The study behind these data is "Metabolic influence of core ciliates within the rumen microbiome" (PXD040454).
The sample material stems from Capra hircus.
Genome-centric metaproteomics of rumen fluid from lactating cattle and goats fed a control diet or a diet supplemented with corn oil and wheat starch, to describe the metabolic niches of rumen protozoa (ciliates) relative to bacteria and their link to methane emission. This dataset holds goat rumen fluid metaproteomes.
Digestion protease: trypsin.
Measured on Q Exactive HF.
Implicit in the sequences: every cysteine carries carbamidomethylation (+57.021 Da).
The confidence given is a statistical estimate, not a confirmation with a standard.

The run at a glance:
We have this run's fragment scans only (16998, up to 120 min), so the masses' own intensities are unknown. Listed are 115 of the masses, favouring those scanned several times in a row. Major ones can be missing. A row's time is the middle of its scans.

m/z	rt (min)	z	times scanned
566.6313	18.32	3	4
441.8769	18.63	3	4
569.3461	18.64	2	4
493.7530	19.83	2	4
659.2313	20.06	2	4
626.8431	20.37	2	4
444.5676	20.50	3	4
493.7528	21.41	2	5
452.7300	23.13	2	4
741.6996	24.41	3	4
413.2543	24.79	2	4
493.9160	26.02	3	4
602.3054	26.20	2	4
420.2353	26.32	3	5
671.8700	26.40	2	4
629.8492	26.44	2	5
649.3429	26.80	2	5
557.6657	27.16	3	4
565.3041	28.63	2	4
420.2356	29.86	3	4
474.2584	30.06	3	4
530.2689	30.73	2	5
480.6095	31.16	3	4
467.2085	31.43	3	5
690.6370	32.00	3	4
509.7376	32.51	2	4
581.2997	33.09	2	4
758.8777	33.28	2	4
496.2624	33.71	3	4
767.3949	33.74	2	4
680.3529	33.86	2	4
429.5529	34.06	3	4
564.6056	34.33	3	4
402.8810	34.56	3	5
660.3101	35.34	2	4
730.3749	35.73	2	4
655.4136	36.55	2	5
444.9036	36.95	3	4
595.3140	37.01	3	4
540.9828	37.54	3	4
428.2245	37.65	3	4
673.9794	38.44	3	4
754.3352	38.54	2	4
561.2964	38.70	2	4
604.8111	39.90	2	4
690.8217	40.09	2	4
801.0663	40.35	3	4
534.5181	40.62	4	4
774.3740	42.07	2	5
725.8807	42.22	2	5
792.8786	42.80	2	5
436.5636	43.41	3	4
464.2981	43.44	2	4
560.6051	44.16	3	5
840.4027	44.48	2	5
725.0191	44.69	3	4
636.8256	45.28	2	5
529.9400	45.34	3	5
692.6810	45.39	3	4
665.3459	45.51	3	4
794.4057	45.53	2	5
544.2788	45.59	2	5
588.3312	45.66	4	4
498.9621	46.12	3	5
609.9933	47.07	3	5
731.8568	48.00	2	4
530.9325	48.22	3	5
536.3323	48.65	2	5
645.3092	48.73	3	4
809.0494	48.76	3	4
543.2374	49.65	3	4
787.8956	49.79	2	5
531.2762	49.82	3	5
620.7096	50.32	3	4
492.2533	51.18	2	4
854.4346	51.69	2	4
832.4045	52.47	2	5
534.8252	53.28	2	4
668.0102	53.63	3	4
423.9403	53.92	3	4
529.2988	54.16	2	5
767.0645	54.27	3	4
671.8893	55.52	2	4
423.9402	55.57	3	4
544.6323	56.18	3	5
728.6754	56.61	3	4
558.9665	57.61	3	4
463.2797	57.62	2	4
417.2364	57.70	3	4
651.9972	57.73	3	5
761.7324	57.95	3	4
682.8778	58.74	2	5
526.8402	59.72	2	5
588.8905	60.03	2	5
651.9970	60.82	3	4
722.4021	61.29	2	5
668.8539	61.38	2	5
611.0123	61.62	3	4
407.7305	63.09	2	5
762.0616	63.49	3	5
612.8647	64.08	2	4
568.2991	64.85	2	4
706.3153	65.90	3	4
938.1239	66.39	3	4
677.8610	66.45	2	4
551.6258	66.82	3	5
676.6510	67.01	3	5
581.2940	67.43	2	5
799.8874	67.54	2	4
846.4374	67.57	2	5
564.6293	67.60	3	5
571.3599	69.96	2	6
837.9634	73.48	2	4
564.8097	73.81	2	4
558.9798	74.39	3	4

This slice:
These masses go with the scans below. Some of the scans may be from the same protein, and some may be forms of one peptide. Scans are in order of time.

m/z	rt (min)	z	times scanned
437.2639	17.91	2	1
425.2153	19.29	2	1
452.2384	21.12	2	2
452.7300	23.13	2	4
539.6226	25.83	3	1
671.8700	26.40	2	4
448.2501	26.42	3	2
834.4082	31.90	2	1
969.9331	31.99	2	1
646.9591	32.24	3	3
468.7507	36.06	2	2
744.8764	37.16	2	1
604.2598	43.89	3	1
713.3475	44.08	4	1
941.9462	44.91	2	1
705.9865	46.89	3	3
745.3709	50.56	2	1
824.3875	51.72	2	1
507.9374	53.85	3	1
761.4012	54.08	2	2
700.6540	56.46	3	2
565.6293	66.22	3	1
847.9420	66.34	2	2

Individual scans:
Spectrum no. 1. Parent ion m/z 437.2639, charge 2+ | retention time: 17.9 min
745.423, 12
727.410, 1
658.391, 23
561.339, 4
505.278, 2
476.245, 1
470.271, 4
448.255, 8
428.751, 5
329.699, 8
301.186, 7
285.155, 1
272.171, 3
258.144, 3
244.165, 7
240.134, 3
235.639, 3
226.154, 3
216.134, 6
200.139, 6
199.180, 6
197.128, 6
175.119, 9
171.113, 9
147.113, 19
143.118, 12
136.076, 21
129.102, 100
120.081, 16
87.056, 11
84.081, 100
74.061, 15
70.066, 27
Peaks accounted for:
84.08	immonium K-NH3
129.10	y1-H2O
70.07	immonium P
658.39	y6
147.11	y1
120.08	immonium F
745.42	y7
329.70	y6²⁺
448.26	y4
301.19	y3
244.17	y2
216.13	b2
428.75	p-NH3²⁺
561.34	y5
226.15	y2-H2O
727.41	b7
Match: KSPIFGPK
Match confidence: 99%
Protein: Polymeric immunoglobulin receptor (A0A8C2R7W6)

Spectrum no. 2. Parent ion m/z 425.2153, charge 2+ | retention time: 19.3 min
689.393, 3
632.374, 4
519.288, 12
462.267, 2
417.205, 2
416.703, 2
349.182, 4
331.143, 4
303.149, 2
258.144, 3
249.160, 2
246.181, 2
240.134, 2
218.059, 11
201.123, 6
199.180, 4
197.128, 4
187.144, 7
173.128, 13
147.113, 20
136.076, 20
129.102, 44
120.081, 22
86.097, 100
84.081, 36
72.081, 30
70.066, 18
Peaks accounted for:
86.10	immonium L/I
519.29	y5
218.06	b2
349.18	y3
331.14	b3
632.37	y6
258.14	int(GIS)
689.39	y7
303.15	a3
240.13	int(GIS-H2O)
462.27	y4
416.70	p-NH3²⁺
Match: CGLGISSR
Match confidence: 90%
Protein: Polymeric immunoglobulin receptor (A0A8C2R7W6)

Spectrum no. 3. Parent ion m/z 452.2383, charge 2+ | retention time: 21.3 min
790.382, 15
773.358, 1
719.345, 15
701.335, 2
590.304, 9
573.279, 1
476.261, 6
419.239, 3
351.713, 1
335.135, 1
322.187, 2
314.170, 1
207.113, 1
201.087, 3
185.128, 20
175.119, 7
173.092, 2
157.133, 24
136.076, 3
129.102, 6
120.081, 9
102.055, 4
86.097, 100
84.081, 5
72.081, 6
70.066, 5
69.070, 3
Peaks accounted for:
86.10	immonium L/I
157.13	a2
185.13	b2
719.35	y6
790.38	y7
590.30	y5
120.08	immonium F
175.12	y1
476.26	y4
70.07	immonium P
102.06	immonium E
201.09	int(AE)
419.24	y3
173.09	int(AE-CO)
701.34	y6-H2O
322.19	y2
773.36	y7-NH3
573.28	y5-NH3
314.17	b3
Match: IAENGPFR
Match confidence: 99%
Protein: Lipocalin/cytosolic fatty-acid binding domain-containing protein (A0A452DPA8)

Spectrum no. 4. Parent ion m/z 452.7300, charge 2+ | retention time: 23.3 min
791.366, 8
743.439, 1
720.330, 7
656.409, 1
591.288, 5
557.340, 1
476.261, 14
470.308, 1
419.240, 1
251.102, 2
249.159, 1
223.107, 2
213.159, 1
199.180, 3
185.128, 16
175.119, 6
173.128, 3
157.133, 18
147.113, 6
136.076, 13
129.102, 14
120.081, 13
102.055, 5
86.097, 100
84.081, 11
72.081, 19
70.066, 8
Compared with scan 3, the neutral mass is about 0.98 Da heavier. Shared peaks include scan 3's b2, y1, y3 and y4. Shifted by that mass: scan 3's y5 to 591.29, y6 to 720.33, y7 to 791.37.
Peaks accounted for:
86.10	immonium L/I
157.13	a2
185.13	b2
476.26	y4
120.08	immonium F
791.37	y7
70.07	immonium P
720.33	y6
175.12	y1
102.06	immonium E
591.29	y5
419.24	y3
Match: IAEN[+0.9840]GPFR
Match confidence: 99%
Protein: Lipocalin/cytosolic fatty-acid binding domain-containing protein (A0A452DPA8)

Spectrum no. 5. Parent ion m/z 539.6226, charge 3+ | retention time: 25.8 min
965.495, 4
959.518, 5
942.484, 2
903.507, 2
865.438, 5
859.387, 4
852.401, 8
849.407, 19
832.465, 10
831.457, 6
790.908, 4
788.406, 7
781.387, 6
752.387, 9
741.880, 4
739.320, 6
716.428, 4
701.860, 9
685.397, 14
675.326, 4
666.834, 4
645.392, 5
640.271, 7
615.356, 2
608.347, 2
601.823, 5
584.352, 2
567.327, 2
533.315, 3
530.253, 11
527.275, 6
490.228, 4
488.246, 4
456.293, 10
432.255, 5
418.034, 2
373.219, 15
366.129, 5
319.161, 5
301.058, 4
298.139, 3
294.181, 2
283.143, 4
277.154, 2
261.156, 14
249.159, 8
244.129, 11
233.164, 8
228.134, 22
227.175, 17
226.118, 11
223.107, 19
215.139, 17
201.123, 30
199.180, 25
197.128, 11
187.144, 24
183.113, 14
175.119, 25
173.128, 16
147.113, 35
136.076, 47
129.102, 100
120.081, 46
Peaks accounted for:
129.10	y1-H2O
147.11	y1
187.14	a2
215.14	b2
261.16	y2
530.25	b5
197.13	b2-H2O
244.13	y2-NH3
701.86	y13²⁺
752.39	y14²⁺
831.46	y8
601.82	y11²⁺
645.39	y6
959.52	y9
716.43	y7
942.48	y9-NH3
Match: LTAEDKQDALSALNK
Match confidence: 99%
Protein: a variant or close relative of Major allergen I polypeptide chain 1-like (LOC108637981, A0A452DZV6)

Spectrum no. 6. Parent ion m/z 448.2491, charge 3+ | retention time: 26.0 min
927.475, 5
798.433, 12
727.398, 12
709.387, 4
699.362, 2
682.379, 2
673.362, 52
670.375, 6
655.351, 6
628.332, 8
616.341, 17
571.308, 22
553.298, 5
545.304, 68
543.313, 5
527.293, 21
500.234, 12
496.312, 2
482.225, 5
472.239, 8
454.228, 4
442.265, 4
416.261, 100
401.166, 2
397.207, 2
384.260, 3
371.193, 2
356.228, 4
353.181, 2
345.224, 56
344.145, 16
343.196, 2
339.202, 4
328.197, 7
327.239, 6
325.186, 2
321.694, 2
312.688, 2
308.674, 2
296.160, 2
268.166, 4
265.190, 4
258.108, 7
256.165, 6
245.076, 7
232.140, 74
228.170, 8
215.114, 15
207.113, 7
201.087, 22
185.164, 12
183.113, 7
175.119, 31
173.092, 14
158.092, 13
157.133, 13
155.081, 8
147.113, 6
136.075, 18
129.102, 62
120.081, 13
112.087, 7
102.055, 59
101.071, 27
Peaks accounted for:
416.26	y4
232.14	y2
545.30	y5
102.06	immonium E
345.22	y3
673.36	y7
175.12	y1
571.31	b5
201.09	int(AE)
527.29	y5-H2O
616.34	y6
344.15	int(VDE)
215.11	y2-NH3
173.09	int(AE-CO)
158.09	y1-NH3
727.40	b7
798.43	b8
228.17	b2
472.24	int(KVDE)
245.08	int(DE)
258.11	int(GAE)
328.20	y3-NH3
112.09	immonium R-NH3
670.38	b6
655.35	y7-H2O
327.24	b3
543.31	a5
553.30	b5-H2O
927.48	b9
442.27	b4
709.39	b7-H2O
401.17	int(DEVG)
371.19	int(EALG)
308.67	y6²⁺
343.20	int(KVD)
Match: VKVDEVGAEALGR
Match confidence: 95%
Alternatives: KVVDEVGAEALGR (prob. 5%)
The order of two neighbouring residues is in doubt.
Protein: Hemoglobin subunit beta-A (P02077) (or a close relative)

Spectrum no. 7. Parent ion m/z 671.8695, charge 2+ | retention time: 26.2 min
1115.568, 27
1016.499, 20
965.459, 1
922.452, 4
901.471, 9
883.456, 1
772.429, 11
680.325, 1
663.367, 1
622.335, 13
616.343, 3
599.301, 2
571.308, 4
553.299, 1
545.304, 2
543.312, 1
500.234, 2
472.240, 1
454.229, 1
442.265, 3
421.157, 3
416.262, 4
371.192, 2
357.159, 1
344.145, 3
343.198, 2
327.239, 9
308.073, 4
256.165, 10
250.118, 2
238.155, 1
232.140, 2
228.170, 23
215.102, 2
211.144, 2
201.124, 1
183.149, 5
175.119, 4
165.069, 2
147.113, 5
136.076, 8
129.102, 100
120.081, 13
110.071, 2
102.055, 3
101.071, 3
Same neutral mass as scan 6, at another charge and at about the same time. The peaks in common include scan 6's b3, b4, b5, y1, y2, y4, y5 and y6.
Peaks accounted for:
1115.57	y11
228.17	b2
1016.50	y10
622.34	y12²⁺
772.43	y8
327.24	b3
901.47	y9
175.12	y1
416.26	y4
571.31	b5
344.15	int(VDE)
616.34	y6
442.27	b4
102.06	immonium E
232.14	y2
211.14	b2-NH3
371.19	int(EALG)
545.30	y5
215.10	int(VD)
343.20	int(KVD)
553.30	b5-H2O
472.24	int(KVDE)
883.46	y9-H2O
543.31	a5
Match: VKVDEVGAEALGR
Match confidence: 99%
Protein: Hemoglobin subunit beta-A (P02077) (or a close relative)

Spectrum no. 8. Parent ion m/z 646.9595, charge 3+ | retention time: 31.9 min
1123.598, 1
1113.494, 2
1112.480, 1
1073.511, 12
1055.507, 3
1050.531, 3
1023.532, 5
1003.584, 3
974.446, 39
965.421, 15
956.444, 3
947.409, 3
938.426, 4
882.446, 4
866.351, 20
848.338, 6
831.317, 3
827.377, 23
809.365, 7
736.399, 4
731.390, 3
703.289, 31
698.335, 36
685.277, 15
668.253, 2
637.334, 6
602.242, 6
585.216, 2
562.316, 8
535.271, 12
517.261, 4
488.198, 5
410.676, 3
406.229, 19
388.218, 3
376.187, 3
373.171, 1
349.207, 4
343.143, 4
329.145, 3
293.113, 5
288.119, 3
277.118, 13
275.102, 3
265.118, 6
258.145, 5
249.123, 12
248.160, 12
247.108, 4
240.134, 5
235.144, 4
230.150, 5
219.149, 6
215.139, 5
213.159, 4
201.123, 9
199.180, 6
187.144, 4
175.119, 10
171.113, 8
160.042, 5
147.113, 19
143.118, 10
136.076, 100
Peaks accounted for:
136.08	immonium Y
974.45	y8
698.34	y6
703.29	b6
827.38	y7
866.35	b7
406.23	y4
147.11	y1
685.28	b6-H2O
965.42	b8
277.12	int(FE)
249.12	int(FE-CO)
1073.51	y9
535.27	y5
248.16	y2
809.37	y7-H2O
265.12	int(TY)
602.24	b5
848.34	b7-H2O
258.15	b2
240.13	b2-H2O
230.15	a2
488.20	b4
293.11	b5-NH3²⁺
247.11	int(TY-H2O)
343.14	b6-H2O²⁺
517.26	y5-H2O
349.21	y3
288.12	int(EGT)
388.22	y4-H2O
376.19	int(VFE)
1055.51	y9-H2O
947.41	b8-H2O
585.22	b5-NH3
373.17	b3
1112.48	b9
Match: KEDDNTYVFEYEGTTK
Match confidence: 99%
Protein: Lipocalin/cytosolic fatty-acid binding domain-containing protein (A0A452DPA8)

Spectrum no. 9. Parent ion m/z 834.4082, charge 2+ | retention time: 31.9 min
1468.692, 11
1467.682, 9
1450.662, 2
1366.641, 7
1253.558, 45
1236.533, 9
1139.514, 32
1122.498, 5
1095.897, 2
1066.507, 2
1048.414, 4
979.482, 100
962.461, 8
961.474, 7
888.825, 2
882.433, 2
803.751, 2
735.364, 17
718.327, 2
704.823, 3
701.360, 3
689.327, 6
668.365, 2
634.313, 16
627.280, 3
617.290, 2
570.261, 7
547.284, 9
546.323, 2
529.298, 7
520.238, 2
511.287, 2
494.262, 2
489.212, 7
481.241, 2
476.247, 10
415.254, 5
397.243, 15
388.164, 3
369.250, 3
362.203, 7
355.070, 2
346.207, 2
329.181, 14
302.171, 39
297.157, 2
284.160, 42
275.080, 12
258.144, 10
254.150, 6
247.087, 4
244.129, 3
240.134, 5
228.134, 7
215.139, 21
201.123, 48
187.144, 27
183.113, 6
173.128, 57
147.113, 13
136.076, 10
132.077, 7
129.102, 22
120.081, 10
Peaks accounted for:
979.48	y9
173.13	a2
201.12	b2
1253.56	y11
284.16	b3-H2O
302.17	b3
1139.51	y10
187.14	int(TI-CO)
129.10	y1-H2O
215.14	int(TI)
735.36	y7
634.31	y6
397.24	b4-H2O
329.18	int(TIN)
147.11	y1
275.08	int(NC)
1468.69	y13 isotope
476.25	y4
120.08	immonium F
258.14	y2-NH3
547.28	y5
1467.68	y13
1236.53	y11-NH3
962.46	y9-NH3
529.30	b5
570.26	y10²⁺
228.13	int(IN)
362.20	y3
961.47	y9-H2O
1366.64	y12
489.21	int(TINC)
183.11	b2-H2O
689.33	b6
415.25	b4
247.09	int(NC-CO)
388.16	int(INC)
627.28	y11²⁺
481.24	y9-H2O²⁺
882.43	y8
1450.66	y13-NH3
617.29	y6-NH3
511.29	b5-H2O
Match: TVTINCPFTSANSQK
Match confidence: 99%
Protein: Polymeric immunoglobulin receptor (A0A8C2R7W6)

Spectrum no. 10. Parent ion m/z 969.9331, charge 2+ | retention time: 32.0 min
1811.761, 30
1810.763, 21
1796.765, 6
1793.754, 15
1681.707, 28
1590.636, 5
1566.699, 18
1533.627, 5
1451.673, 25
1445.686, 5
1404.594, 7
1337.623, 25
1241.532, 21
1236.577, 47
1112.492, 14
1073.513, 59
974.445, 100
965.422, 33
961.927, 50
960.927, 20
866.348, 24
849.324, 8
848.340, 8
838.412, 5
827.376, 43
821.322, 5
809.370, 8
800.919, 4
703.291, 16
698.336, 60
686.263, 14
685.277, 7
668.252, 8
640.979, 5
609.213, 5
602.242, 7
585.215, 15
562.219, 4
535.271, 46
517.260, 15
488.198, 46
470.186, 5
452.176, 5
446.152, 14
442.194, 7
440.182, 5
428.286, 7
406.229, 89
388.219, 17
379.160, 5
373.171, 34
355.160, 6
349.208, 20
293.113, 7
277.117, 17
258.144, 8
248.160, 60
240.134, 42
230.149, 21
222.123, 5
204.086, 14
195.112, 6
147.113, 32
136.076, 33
The same neutral mass as scan 8, at another charge and at about the same time. The peaks in common include that scan's y2, y3, y4, y5, y6, y7, y8 and y9.
Peaks accounted for:
974.45	y8
406.23	y4
248.16	y2
698.34	y6
1073.51	y9
1236.58	y10
488.20	b4
535.27	y5
827.38	y7
240.13	b2-H2O
373.17	b3
136.08	immonium Y
965.42	b8
147.11	y1
1811.76	y15 isotope
1681.71	y14
1451.67	y12
1337.62	y11
866.35	b7
230.15	a2
1241.53	b10
1810.76	y15
349.21	y3
960.93	p-H2O²⁺
1566.70	y13
277.12	int(FE)
388.22	y4-H2O
703.29	b6
517.26	y5-H2O
585.22	b5-NH3
1112.49	b9
686.26	b6-NH3
446.15	int(DDNT)
258.14	b2
849.32	b7-NH3
809.37	y7-H2O
848.34	b7-H2O
685.28	b6-H2O
602.24	b5
293.11	int(EY)
1404.59	b11
355.16	b3-H2O
1533.63	b12
470.19	b4-H2O
440.18	int(FEY)
379.16	int(NTY)
Match: KEDDNTYVFEYEGTTK
Match confidence: 99%
Protein: Lipocalin/cytosolic fatty-acid binding domain-containing protein (A0A452DPA8)

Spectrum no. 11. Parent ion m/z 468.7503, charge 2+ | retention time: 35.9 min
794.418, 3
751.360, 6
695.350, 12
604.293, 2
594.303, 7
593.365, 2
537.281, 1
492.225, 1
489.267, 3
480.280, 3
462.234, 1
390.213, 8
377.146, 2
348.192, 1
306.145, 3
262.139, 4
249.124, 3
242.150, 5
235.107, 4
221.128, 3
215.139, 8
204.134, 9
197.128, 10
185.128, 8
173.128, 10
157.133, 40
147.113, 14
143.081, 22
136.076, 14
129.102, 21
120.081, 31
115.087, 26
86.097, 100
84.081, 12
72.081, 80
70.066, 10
Peaks accounted for:
72.08	immonium V
120.08	immonium F
115.09	a2
143.08	b2
129.10	y1-H2O
147.11	y1
84.08	immonium K-NH3
695.35	y6
204.13	y2
390.21	y3
594.30	y5
242.15	b3
794.42	y7
306.15	int(TGF)
492.23	int(TGFW)
537.28	y4
Match: AAVTGFWGK
Match confidence: 99%
Protein: Hemoglobin subunit beta-A (P02077) (or a close relative)

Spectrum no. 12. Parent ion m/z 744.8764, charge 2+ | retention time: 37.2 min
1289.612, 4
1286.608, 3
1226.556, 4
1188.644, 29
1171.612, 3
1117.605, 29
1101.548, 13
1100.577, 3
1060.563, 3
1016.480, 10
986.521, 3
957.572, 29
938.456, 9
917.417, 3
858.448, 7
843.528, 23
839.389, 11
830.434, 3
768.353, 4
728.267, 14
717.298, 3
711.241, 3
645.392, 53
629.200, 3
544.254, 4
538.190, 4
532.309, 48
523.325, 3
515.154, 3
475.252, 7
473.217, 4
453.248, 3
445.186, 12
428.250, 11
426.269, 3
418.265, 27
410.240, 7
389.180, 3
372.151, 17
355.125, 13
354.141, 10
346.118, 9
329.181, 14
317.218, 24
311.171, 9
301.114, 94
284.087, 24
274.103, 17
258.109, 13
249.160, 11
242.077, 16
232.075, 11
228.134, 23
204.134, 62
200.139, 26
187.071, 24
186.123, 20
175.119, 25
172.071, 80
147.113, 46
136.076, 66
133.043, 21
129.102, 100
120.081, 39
Peaks accounted for:
129.10	y1-H2O
301.11	b3
172.07	b2
204.13	y2
645.39	y6
532.31	y5
147.11	y1
1188.64	y11
957.57	y9
1117.61	y10
418.27	y4
200.14	int(IN-CO)
317.22	y3
284.09	b3-NH3
187.07	int(GE)
228.13	int(IN)
843.53	y8
133.04	immonium C(cam)
186.12	y2-H2O
372.15	b4
728.27	b7-NH3
329.18	int(INT)
355.13	b4-NH3
258.11	int(GEA)
445.19	int(ACNV)
428.25	int(VINT)
232.08	int(AC)
354.14	b4-H2O
311.17	int(INT-H2O)
346.12	int(ACN)
473.22	int(CNVV)
515.15	b5-NH3
629.20	b6-NH3
1100.58	y10-NH3
426.27	int(NVVI)
1171.61	y11-NH3
Match: NGEACNVVINTLGK
Match confidence: 99%
Protein: Polymeric immunoglobulin receptor (A0A8C2R7W6)

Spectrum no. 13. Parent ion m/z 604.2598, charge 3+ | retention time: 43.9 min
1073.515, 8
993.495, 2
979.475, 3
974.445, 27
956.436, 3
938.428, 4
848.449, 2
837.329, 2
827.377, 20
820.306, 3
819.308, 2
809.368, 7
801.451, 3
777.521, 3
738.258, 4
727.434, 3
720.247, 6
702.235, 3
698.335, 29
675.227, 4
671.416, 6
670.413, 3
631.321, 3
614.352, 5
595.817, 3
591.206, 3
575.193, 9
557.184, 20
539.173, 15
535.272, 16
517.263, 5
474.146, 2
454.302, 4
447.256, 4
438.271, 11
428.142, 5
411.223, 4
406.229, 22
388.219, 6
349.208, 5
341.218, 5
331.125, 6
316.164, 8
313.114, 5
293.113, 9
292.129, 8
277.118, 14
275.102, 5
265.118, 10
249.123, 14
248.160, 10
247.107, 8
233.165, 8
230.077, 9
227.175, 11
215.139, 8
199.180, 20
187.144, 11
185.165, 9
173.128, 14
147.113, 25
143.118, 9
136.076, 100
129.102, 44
Against scan 10, the neutral mass is about 128.09 Da lighter. Recurring here: scan 10's y2, y3, y4, y5, y6, y7, y8 and y9. Shifted by that mass: scan 10's b5 to 474.15 (b4 here), b6 to 575.19 (b5 here), b7 to 738.26 (b6 here), b8 to 837.33 (b7 here).
Peaks accounted for:
136.08	immonium Y
129.10	y1-H2O
698.34	y6
974.45	y8
147.11	y1
406.23	y4
827.38	y7
557.18	b5-H2O
535.27	y5
249.12	int(FE-CO)
277.12	int(FE)
265.12	int(TY)
248.16	y2
293.11	int(EY)
230.08	int(DN)
575.19	b5
247.11	int(TY-H2O)
1073.52	y9
809.37	y7-H2O
720.25	b6-H2O
388.22	y4-H2O
331.13	int(DNT)
275.10	int(EY-H2O)
517.26	y5-H2O
313.11	int(DNT-H2O)
349.21	y3
738.26	b6
956.44	y8-H2O
820.31	b7-NH3
819.31	b7-H2O
474.15	b4
837.33	b7
Match: EDDNTYVFEYEGTTK
Match confidence: 99%
Protein: Lipocalin/cytosolic fatty-acid binding domain-containing protein (A0A452DPA8)

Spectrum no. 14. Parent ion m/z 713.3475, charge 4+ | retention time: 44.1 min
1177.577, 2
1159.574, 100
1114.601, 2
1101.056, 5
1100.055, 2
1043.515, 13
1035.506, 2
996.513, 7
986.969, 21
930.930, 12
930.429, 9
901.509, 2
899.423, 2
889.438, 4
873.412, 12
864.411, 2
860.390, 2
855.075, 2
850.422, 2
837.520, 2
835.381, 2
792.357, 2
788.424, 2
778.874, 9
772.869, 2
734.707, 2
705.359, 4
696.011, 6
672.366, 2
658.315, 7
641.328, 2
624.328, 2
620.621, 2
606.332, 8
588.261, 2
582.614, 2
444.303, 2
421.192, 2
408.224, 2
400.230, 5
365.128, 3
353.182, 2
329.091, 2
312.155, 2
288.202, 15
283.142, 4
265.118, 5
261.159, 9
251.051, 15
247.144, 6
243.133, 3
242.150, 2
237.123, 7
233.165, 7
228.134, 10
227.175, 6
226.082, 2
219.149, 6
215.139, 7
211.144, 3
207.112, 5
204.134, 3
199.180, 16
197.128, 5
Peaks accounted for:
986.97	y16²⁺
288.20	y2
1043.52	y17²⁺
930.93	y15²⁺ isotope
930.43	y15²⁺
778.87	y12²⁺
658.32	y16³⁺
696.01	y17³⁺
365.13	int(GCF)
1100.06	y18²⁺
620.62	y15³⁺
855.08	y21³⁺
444.30	y3
421.19	int(CFL)
860.39	b8-NH3
Match: TGQGCFLIIDSTGYKNENYEDRIR with an M+1 precursor
Match confidence: 90%
Protein: Polymeric immunoglobulin receptor (A0A8C2R7W6)

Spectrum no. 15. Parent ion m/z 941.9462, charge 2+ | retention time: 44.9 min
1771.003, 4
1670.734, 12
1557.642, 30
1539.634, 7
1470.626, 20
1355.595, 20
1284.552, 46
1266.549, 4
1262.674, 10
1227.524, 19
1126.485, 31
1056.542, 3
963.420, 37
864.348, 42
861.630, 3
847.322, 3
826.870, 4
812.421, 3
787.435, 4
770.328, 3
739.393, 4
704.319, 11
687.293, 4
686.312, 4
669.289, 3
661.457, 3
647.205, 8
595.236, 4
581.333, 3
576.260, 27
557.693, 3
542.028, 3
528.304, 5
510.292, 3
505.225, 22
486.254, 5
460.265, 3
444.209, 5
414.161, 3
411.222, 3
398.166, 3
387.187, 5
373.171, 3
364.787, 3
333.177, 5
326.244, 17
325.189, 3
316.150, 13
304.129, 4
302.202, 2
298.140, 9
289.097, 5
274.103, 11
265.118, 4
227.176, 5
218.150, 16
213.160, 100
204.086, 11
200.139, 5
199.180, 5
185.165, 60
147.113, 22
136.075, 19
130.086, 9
Peaks accounted for:
213.16	b2
185.17	a2
1284.55	y12
864.35	y8
963.42	y9
1126.49	y10
1557.64	y15
576.26	y6
505.23	y5
147.11	y1
1355.60	y13
1470.63	y14
136.08	immonium Y
1227.52	y11
326.24	b3
218.15	y2
316.15	y3-NH3
1670.73	y16
704.32	y7
274.10	int(SDA)
130.09	y1-NH3
1539.63	y15-H2O
200.14	y2-H2O
333.18	y3
227.18	int(LL)
199.18	int(LL-CO)
289.10	int(CQ)
528.30	b5
387.19	int(LSDA)
1266.55	y12-H2O
687.29	y7-NH3
265.12	int(TY)
739.39	b8-H2O
826.87	y16-H2O²⁺
686.31	y7-H2O
510.29	b5-H2O
581.33	b6-H2O
770.33	y15-H2O²⁺
847.32	y8-NH3
669.29	y13-H2O²⁺
Match: VLLSDAGTYVCQAGDDAK
Match confidence: 99%
Protein: Polymeric immunoglobulin receptor (A0A8C2R7W6)

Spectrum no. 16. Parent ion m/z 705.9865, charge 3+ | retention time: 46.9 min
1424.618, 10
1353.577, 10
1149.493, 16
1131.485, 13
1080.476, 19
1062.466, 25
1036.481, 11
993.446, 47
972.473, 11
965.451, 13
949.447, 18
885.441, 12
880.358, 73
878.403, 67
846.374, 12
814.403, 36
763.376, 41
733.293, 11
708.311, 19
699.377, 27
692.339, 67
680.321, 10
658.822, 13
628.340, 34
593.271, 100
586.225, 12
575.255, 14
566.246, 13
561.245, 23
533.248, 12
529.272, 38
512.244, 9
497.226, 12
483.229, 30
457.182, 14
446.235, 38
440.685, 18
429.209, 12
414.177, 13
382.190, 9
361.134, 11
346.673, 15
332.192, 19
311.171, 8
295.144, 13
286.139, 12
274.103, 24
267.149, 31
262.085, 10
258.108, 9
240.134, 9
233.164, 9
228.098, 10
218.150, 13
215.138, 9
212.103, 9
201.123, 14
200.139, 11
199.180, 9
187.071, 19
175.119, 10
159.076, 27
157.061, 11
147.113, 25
Peaks accounted for:
593.27	y5
880.36	b7
878.40	y8
692.34	y6
993.45	b8
763.38	y7
529.27	y5-CH4SO
446.24	y4
814.40	y8-CH4SO
628.34	y6-CH4SO
267.15	a2
159.08	int(SA)
699.38	y7-CH4SO
1062.47	b9-H2O
147.11	y1
274.10	int(SAD)
561.25	b4
1080.48	b9
187.07	int(AD)
332.19	y3
708.31	b5
440.69	b7²⁺
949.45	y9
1149.49	b10-H2O
346.67	y6²⁺
457.18	int(HFGD)
575.26	b10-H2O²⁺
201.12	y2-NH3
218.15	y2
295.14	b2
414.18	int(FEH)
965.45	a8
429.21	y4-NH3
497.23	b8²⁺
885.44	y9-CH4SO
533.25	a4
286.14	int(GDL)
361.13	int(SSAD)
972.47	y10-CH4SO
1036.48	y10
200.14	y2-H2O
262.09	int(M[+15.9949]N)
680.32	a5
1424.62	b13
1353.58	b12
258.11	int(ADA)
382.19	y7²⁺
Match: FFEHFGDLSSADAVM[+15.9949]NNAK
Match confidence: 99%
Protein: Hemoglobin subunit beta-A (P02077) (or a close relative)

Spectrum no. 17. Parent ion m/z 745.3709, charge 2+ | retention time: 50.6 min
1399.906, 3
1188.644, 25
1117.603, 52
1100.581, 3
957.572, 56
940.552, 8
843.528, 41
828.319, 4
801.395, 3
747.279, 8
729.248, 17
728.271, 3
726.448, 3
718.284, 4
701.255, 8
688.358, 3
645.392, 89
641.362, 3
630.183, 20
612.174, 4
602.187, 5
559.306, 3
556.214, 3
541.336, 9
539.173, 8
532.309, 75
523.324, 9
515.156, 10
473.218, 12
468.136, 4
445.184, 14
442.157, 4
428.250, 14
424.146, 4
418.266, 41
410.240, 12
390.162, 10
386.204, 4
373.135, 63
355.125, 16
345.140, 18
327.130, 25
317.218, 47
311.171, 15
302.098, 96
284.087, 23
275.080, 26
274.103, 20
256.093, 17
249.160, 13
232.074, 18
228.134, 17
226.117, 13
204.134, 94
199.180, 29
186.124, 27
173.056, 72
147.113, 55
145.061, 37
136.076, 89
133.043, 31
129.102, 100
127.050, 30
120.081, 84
Relative to scan 12, the neutral mass is about 0.99 Da heavier. Recurring here: that scan's y3, y4, y5, y6, y8, y9, y10 and y11. Moved by the same mass: that scan's b2 to 173.06, b3 to 302.10, b4 to 373.14.
Peaks accounted for:
129.10	y1-H2O
302.10	b3
204.13	y2
645.39	y6
532.31	y5
173.06	b2
373.14	b4
957.57	y9
147.11	y1
1117.60	y10
317.22	y3
418.27	y4
843.53	y8
145.06	a2
133.04	immonium C(cam)
186.12	y2-H2O
275.08	int(CN)
1188.64	y11
284.09	b3-H2O
274.10	a3
630.18	b6-NH3
345.14	a4
232.07	int(AC)
228.13	int(IN)
729.25	b7-NH3
355.13	b4-H2O
428.25	int(VINT)
445.18	int(ACNV)
473.22	int(CNVV)
515.16	b5-H2O
940.55	y9-NH3
386.20	int(NTLG)
828.32	b8-NH3
1100.58	y10-NH3
559.31	y10²⁺
728.27	b7-H2O
726.45	y7-H2O
Match: N[+0.9840]GEACNVVINTLGK
Match confidence: 98%
Protein: Polymeric immunoglobulin receptor (A0A8C2R7W6)

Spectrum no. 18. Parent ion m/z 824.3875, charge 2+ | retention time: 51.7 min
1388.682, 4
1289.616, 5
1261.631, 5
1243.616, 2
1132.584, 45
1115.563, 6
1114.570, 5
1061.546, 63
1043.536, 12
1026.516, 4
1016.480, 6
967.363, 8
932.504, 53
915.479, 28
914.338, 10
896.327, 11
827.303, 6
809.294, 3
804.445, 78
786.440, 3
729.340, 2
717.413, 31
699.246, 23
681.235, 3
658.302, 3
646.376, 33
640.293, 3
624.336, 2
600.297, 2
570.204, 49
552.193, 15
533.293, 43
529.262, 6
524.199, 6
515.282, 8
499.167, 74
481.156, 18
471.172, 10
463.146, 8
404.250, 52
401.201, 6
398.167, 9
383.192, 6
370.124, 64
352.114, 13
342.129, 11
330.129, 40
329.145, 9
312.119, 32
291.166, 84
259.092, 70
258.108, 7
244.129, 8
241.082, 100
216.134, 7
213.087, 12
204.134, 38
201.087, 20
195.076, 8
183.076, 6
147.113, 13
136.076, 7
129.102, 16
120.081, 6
Peaks accounted for:
241.08	b2-NH3
291.17	y3
804.45	y8
499.17	b4-NH3
259.09	int(EE)
370.12	b3-NH3
1061.55	y10
932.50	y9
404.25	y4
570.20	b5-NH3
1132.58	y11
533.29	y5
330.13	int(EEA)
204.13	y2
646.38	y6
312.12	int(EEA-H2O)
717.41	y7
915.48	y9-NH3
699.25	b6-NH3
201.09	int(EA)
129.10	y1-H2O
147.11	y1
1043.54	y10-H2O
914.34	b8-NH3
329.15	int(AEQ)
515.28	y5-H2O
258.11	b2
1115.56	y11-NH3
401.20	int(SALE)
827.30	b7-NH3
183.08	int(EA-H2O)
1114.57	y11-H2O
1261.63	y12
786.44	y8-H2O
1243.62	y12-H2O
Match: QEEEAEQSALELSGK
Match confidence: 99%
Protein: Lipocalin/cytosolic fatty-acid binding domain-containing protein (A0A452DPA8)

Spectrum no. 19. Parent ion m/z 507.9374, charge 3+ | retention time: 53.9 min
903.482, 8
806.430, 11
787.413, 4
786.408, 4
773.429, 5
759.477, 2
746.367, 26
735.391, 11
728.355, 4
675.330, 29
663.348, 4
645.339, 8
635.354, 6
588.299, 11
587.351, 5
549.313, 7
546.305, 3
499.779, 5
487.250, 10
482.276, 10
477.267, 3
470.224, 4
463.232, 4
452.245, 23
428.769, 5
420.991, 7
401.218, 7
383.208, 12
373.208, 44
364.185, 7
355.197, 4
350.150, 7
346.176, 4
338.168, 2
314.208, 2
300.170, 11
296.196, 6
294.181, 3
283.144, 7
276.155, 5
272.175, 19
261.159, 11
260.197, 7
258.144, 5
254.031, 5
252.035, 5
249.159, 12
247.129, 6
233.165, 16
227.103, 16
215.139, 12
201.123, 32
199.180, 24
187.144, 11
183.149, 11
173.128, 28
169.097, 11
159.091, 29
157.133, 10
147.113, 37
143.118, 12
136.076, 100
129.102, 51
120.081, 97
Peaks accounted for:
136.08	immonium Y
129.10	y1-H2O
373.21	y3
147.11	y1
201.12	int(TV)
159.09	immonium W
675.33	y6
173.13	int(TV-CO)
746.37	y7
272.18	a2
227.10	int(PE)
215.14	int(IT)
383.21	b3-H2O
300.17	b2
588.30	y5
187.14	int(IT-CO)
482.28	b4-H2O
487.25	y4
645.34	b5-H2O
364.19	int(TVY)
401.22	b3
635.35	a5
296.20	int(ITV-H2O)
276.16	y2
258.14	y2-H2O
663.35	b5
355.20	y3-H2O
346.18	int(TVY-H2O)
470.22	y4-NH3
728.36	y7-H2O
477.27	int(ITVY)
338.17	y6²⁺
314.21	int(ITV)
Match: WITVYLASTNPEK
Match confidence: 99%
Protein: Lipocalin/cytosolic fatty-acid binding domain-containing protein (A0A452DPA8)

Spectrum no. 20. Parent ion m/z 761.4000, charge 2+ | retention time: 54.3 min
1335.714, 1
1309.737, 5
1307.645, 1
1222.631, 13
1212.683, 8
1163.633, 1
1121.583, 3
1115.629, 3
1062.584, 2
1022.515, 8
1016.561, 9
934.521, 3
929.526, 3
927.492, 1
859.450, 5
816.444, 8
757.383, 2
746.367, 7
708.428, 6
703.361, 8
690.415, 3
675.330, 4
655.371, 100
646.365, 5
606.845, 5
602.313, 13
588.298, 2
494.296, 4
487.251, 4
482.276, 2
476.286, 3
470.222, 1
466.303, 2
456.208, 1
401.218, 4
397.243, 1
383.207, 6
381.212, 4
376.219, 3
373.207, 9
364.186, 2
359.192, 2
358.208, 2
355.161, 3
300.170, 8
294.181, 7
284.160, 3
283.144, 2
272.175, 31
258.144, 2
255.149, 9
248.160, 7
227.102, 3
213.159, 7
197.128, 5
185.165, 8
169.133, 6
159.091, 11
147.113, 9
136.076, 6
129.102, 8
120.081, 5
Same neutral mass as scan 19, at another charge and at about the same time. The peaks in common include that scan's b2, b3, y1, y3, y4, y5, y6 and y7.
Peaks accounted for:
272.18	a2
1222.63	y11
159.09	immonium W
147.11	y1
373.21	y3
300.17	b2
1022.52	y9
129.10	y1-H2O
746.37	y7
136.08	immonium Y
383.21	b3-H2O
859.45	y8
401.22	b3
675.33	y6
487.25	y4
1121.58	y10
364.19	int(TVY)
482.28	b4-H2O
258.14	y2-H2O
588.30	y5
470.22	y4-NH3
1335.71	y12
Match: WITVYLASTNPEK
Match confidence: 99%
Protein: Lipocalin/cytosolic fatty-acid binding domain-containing protein (A0A452DPA8)

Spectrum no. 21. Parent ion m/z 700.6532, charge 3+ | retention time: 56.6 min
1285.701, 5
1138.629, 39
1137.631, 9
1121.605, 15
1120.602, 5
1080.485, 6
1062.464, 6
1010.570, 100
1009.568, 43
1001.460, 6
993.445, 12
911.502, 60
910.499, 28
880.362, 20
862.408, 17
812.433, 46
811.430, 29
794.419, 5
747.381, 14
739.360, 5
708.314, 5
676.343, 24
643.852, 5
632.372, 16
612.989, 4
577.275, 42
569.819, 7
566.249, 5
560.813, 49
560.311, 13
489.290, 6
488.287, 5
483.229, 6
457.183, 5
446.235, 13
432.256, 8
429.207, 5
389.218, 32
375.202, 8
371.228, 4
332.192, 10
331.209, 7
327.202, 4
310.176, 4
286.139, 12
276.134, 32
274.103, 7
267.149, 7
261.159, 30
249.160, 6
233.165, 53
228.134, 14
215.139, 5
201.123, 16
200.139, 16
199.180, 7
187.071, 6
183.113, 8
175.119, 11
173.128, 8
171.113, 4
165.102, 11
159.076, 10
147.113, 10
Compared with scan 16, the neutral mass is about 16.00 Da lighter. The peaks in common include that scan's b5, b7, b8, b9, y1, y3 and y4. Moved by the same mass: that scan's y5 to 577.28, y6 to 676.34, y7 to 747.38, y8 to 862.41.
Peaks accounted for:
577.28	y5
676.34	y6
880.36	b7
862.41	y8
201.12	y2-NH3
200.14	y2-H2O
747.38	y7
446.24	y4
993.45	b8
286.14	int(GDL)
332.19	y3
147.11	y1
267.15	a2
274.10	int(SAD)
1080.49	b9
1062.46	b9-H2O
429.21	y4-NH3
708.31	b5
457.18	int(HFGD)
Match: FFEHFGDLSSADAVMNNAK
Match confidence: 99%
Protein: Hemoglobin subunit beta-A (P02077) (or a close relative)

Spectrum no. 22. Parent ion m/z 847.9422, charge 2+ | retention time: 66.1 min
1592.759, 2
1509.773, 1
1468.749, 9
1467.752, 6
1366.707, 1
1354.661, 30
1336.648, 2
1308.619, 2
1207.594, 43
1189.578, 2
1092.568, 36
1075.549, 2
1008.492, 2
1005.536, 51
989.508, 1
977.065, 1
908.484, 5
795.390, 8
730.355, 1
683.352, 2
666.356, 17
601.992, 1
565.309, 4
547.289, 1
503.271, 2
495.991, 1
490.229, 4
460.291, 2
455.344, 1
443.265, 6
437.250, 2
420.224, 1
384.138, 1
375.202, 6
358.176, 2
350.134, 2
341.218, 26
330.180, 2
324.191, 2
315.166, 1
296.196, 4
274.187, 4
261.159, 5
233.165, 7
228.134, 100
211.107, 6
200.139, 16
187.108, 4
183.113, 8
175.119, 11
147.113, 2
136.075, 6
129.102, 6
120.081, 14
Peaks accounted for:
228.13	b2
1005.54	y8
1207.59	y10
1092.57	y9
1354.66	y11
341.22	b3
666.36	y5
200.14	a2
120.08	immonium F
175.12	y1
1468.75	y12 isotope
233.17	int(LF-CO)
1467.75	y12
211.11	b2-NH3
375.20	int(NLF)
136.08	immonium Y
261.16	int(LF)
908.48	y7
565.31	y4
274.19	y2
490.23	int(NLFD)
324.19	b3-NH3
1075.55	y9-NH3
503.27	y8²⁺
1336.65	y11-H2O
350.13	int(FDS)
1189.58	y10-H2O
437.25	y3
420.22	y3-NH3
Match: INLFDSPLETQYVR
Match confidence: 99%
Protein: Lactadherin (A0A8C2P5X8)

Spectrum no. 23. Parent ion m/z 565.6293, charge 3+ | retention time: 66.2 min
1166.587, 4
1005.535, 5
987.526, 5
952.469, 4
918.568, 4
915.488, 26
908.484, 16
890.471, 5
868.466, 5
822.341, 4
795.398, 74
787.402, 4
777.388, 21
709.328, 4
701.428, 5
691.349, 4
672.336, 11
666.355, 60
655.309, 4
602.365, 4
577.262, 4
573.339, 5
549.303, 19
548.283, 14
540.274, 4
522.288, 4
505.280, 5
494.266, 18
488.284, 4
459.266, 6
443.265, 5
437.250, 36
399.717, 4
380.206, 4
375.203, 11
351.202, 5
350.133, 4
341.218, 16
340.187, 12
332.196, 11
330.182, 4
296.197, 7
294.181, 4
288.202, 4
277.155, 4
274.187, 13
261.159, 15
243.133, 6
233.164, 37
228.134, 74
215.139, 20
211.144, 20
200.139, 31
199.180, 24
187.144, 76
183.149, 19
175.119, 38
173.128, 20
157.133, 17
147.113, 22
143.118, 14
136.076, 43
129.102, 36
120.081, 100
Same neutral mass as scan 22, at another charge and at about the same time. Recurring here: that scan's b2, b3, y1, y2, y3, y5, y7 and y8.
Peaks accounted for:
120.08	immonium F
228.13	b2
795.40	y6
666.36	y5
136.08	immonium Y
175.12	y1
233.16	int(LF-CO)
437.25	y3
200.14	a2
777.39	y6-H2O
215.14	int(LE-CO)
211.14	int(PL)
183.15	int(PL-CO)
494.27	y8-H2O²⁺
341.22	b3
908.48	y7
261.16	int(LF)
548.28	y4-NH3
274.19	y2
340.19	int(PLE)
672.34	b6-H2O
375.20	int(NLF)
243.13	int(LE)
987.53	y8-H2O
890.47	y7-H2O
1005.54	y8
787.40	b7
350.13	int(FDS)
488.28	b4
Match: INLFDSPLETQYVR
Match confidence: 99%
Protein: Lactadherin (A0A8C2P5X8)

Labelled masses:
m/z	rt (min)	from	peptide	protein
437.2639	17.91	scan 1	KSPIFGPK	Polymeric immunoglobulin receptor (A0A8C2R7W6)
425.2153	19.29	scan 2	CGLGISSR	Polymeric immunoglobulin receptor (A0A8C2R7W6)
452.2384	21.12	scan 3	IAENGPFR	Lipocalin/cytosolic fatty-acid binding domain-containing protein (A0A452DPA8)
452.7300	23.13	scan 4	IAEN[+0.9840]GPFR	Lipocalin/cytosolic fatty-acid binding domain-containing protein (A0A452DPA8)
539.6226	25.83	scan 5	LTAEDKQDALSALNK	a variant or close relative of Major allergen I polypeptide chain 1-like (A0A452DZV6)
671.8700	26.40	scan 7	VKVDEVGAEALGR	Hemoglobin subunit beta-A (P02077) (or a close relative)
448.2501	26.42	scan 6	VKVDEVGAEALGR	Hemoglobin subunit beta-A (P02077) (or a close relative)
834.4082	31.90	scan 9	TVTINCPFTSANSQK	Polymeric immunoglobulin receptor (A0A8C2R7W6)
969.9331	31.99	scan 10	KEDDNTYVFEYEGTTK	Lipocalin/cytosolic fatty-acid binding domain-containing protein (A0A452DPA8)
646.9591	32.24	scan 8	KEDDNTYVFEYEGTTK	Lipocalin/cytosolic fatty-acid binding domain-containing protein (A0A452DPA8)
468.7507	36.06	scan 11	AAVTGFWGK	Hemoglobin subunit beta-A (P02077) (or a close relative)
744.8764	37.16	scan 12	NGEACNVVINTLGK	Polymeric immunoglobulin receptor (A0A8C2R7W6)
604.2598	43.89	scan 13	EDDNTYVFEYEGTTK	Lipocalin/cytosolic fatty-acid binding domain-containing protein (A0A452DPA8)
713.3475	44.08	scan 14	TGQGCFLIIDSTGYKNENYEDRIR with an M+1 precursor	Polymeric immunoglobulin receptor (A0A8C2R7W6)
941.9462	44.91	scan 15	VLLSDAGTYVCQAGDDAK	Polymeric immunoglobulin receptor (A0A8C2R7W6)
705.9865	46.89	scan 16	FFEHFGDLSSADAVM[+15.9949]NNAK	Hemoglobin subunit beta-A (P02077) (or a close relative)
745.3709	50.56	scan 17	N[+0.9840]GEACNVVINTLGK	Polymeric immunoglobulin receptor (A0A8C2R7W6)
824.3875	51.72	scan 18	QEEEAEQSALELSGK	Lipocalin/cytosolic fatty-acid binding domain-containing protein (A0A452DPA8)
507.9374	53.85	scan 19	WITVYLASTNPEK	Lipocalin/cytosolic fatty-acid binding domain-containing protein (A0A452DPA8)
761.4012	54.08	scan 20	WITVYLASTNPEK	Lipocalin/cytosolic fatty-acid binding domain-containing protein (A0A452DPA8)
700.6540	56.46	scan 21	FFEHFGDLSSADAVMNNAK	Hemoglobin subunit beta-A (P02077) (or a close relative)
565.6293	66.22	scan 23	INLFDSPLETQYVR	Lactadherin (A0A8C2P5X8)
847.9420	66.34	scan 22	INLFDSPLETQYVR	Lactadherin (A0A8C2P5X8)

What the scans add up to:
- Scans 1, 2, 9, 12, 14, 15 and 17: 6 peptides of Polymeric immunoglobulin receptor (A0A8C2R7W6). These scans cover residues 19-26, 110-117, 147-161, 169-192, 210-227 and 275-288 of its 785 residues.
- Scans 3, 4, 8, 10, 13, 18, 19 and 20: 5 peptides of Lipocalin/cytosolic fatty-acid binding domain-containing protein (A0A452DPA8). These scans cover residues 17-52 and 88-103 of its 111 residues.
- Scans 6, 7, 11, 16 and 21: 3 peptides of Hemoglobin subunit beta-A (P02077). These scans cover residues 8-29 and 40-58 of its 145 residues. 1 of the peptides could also come from a close relative.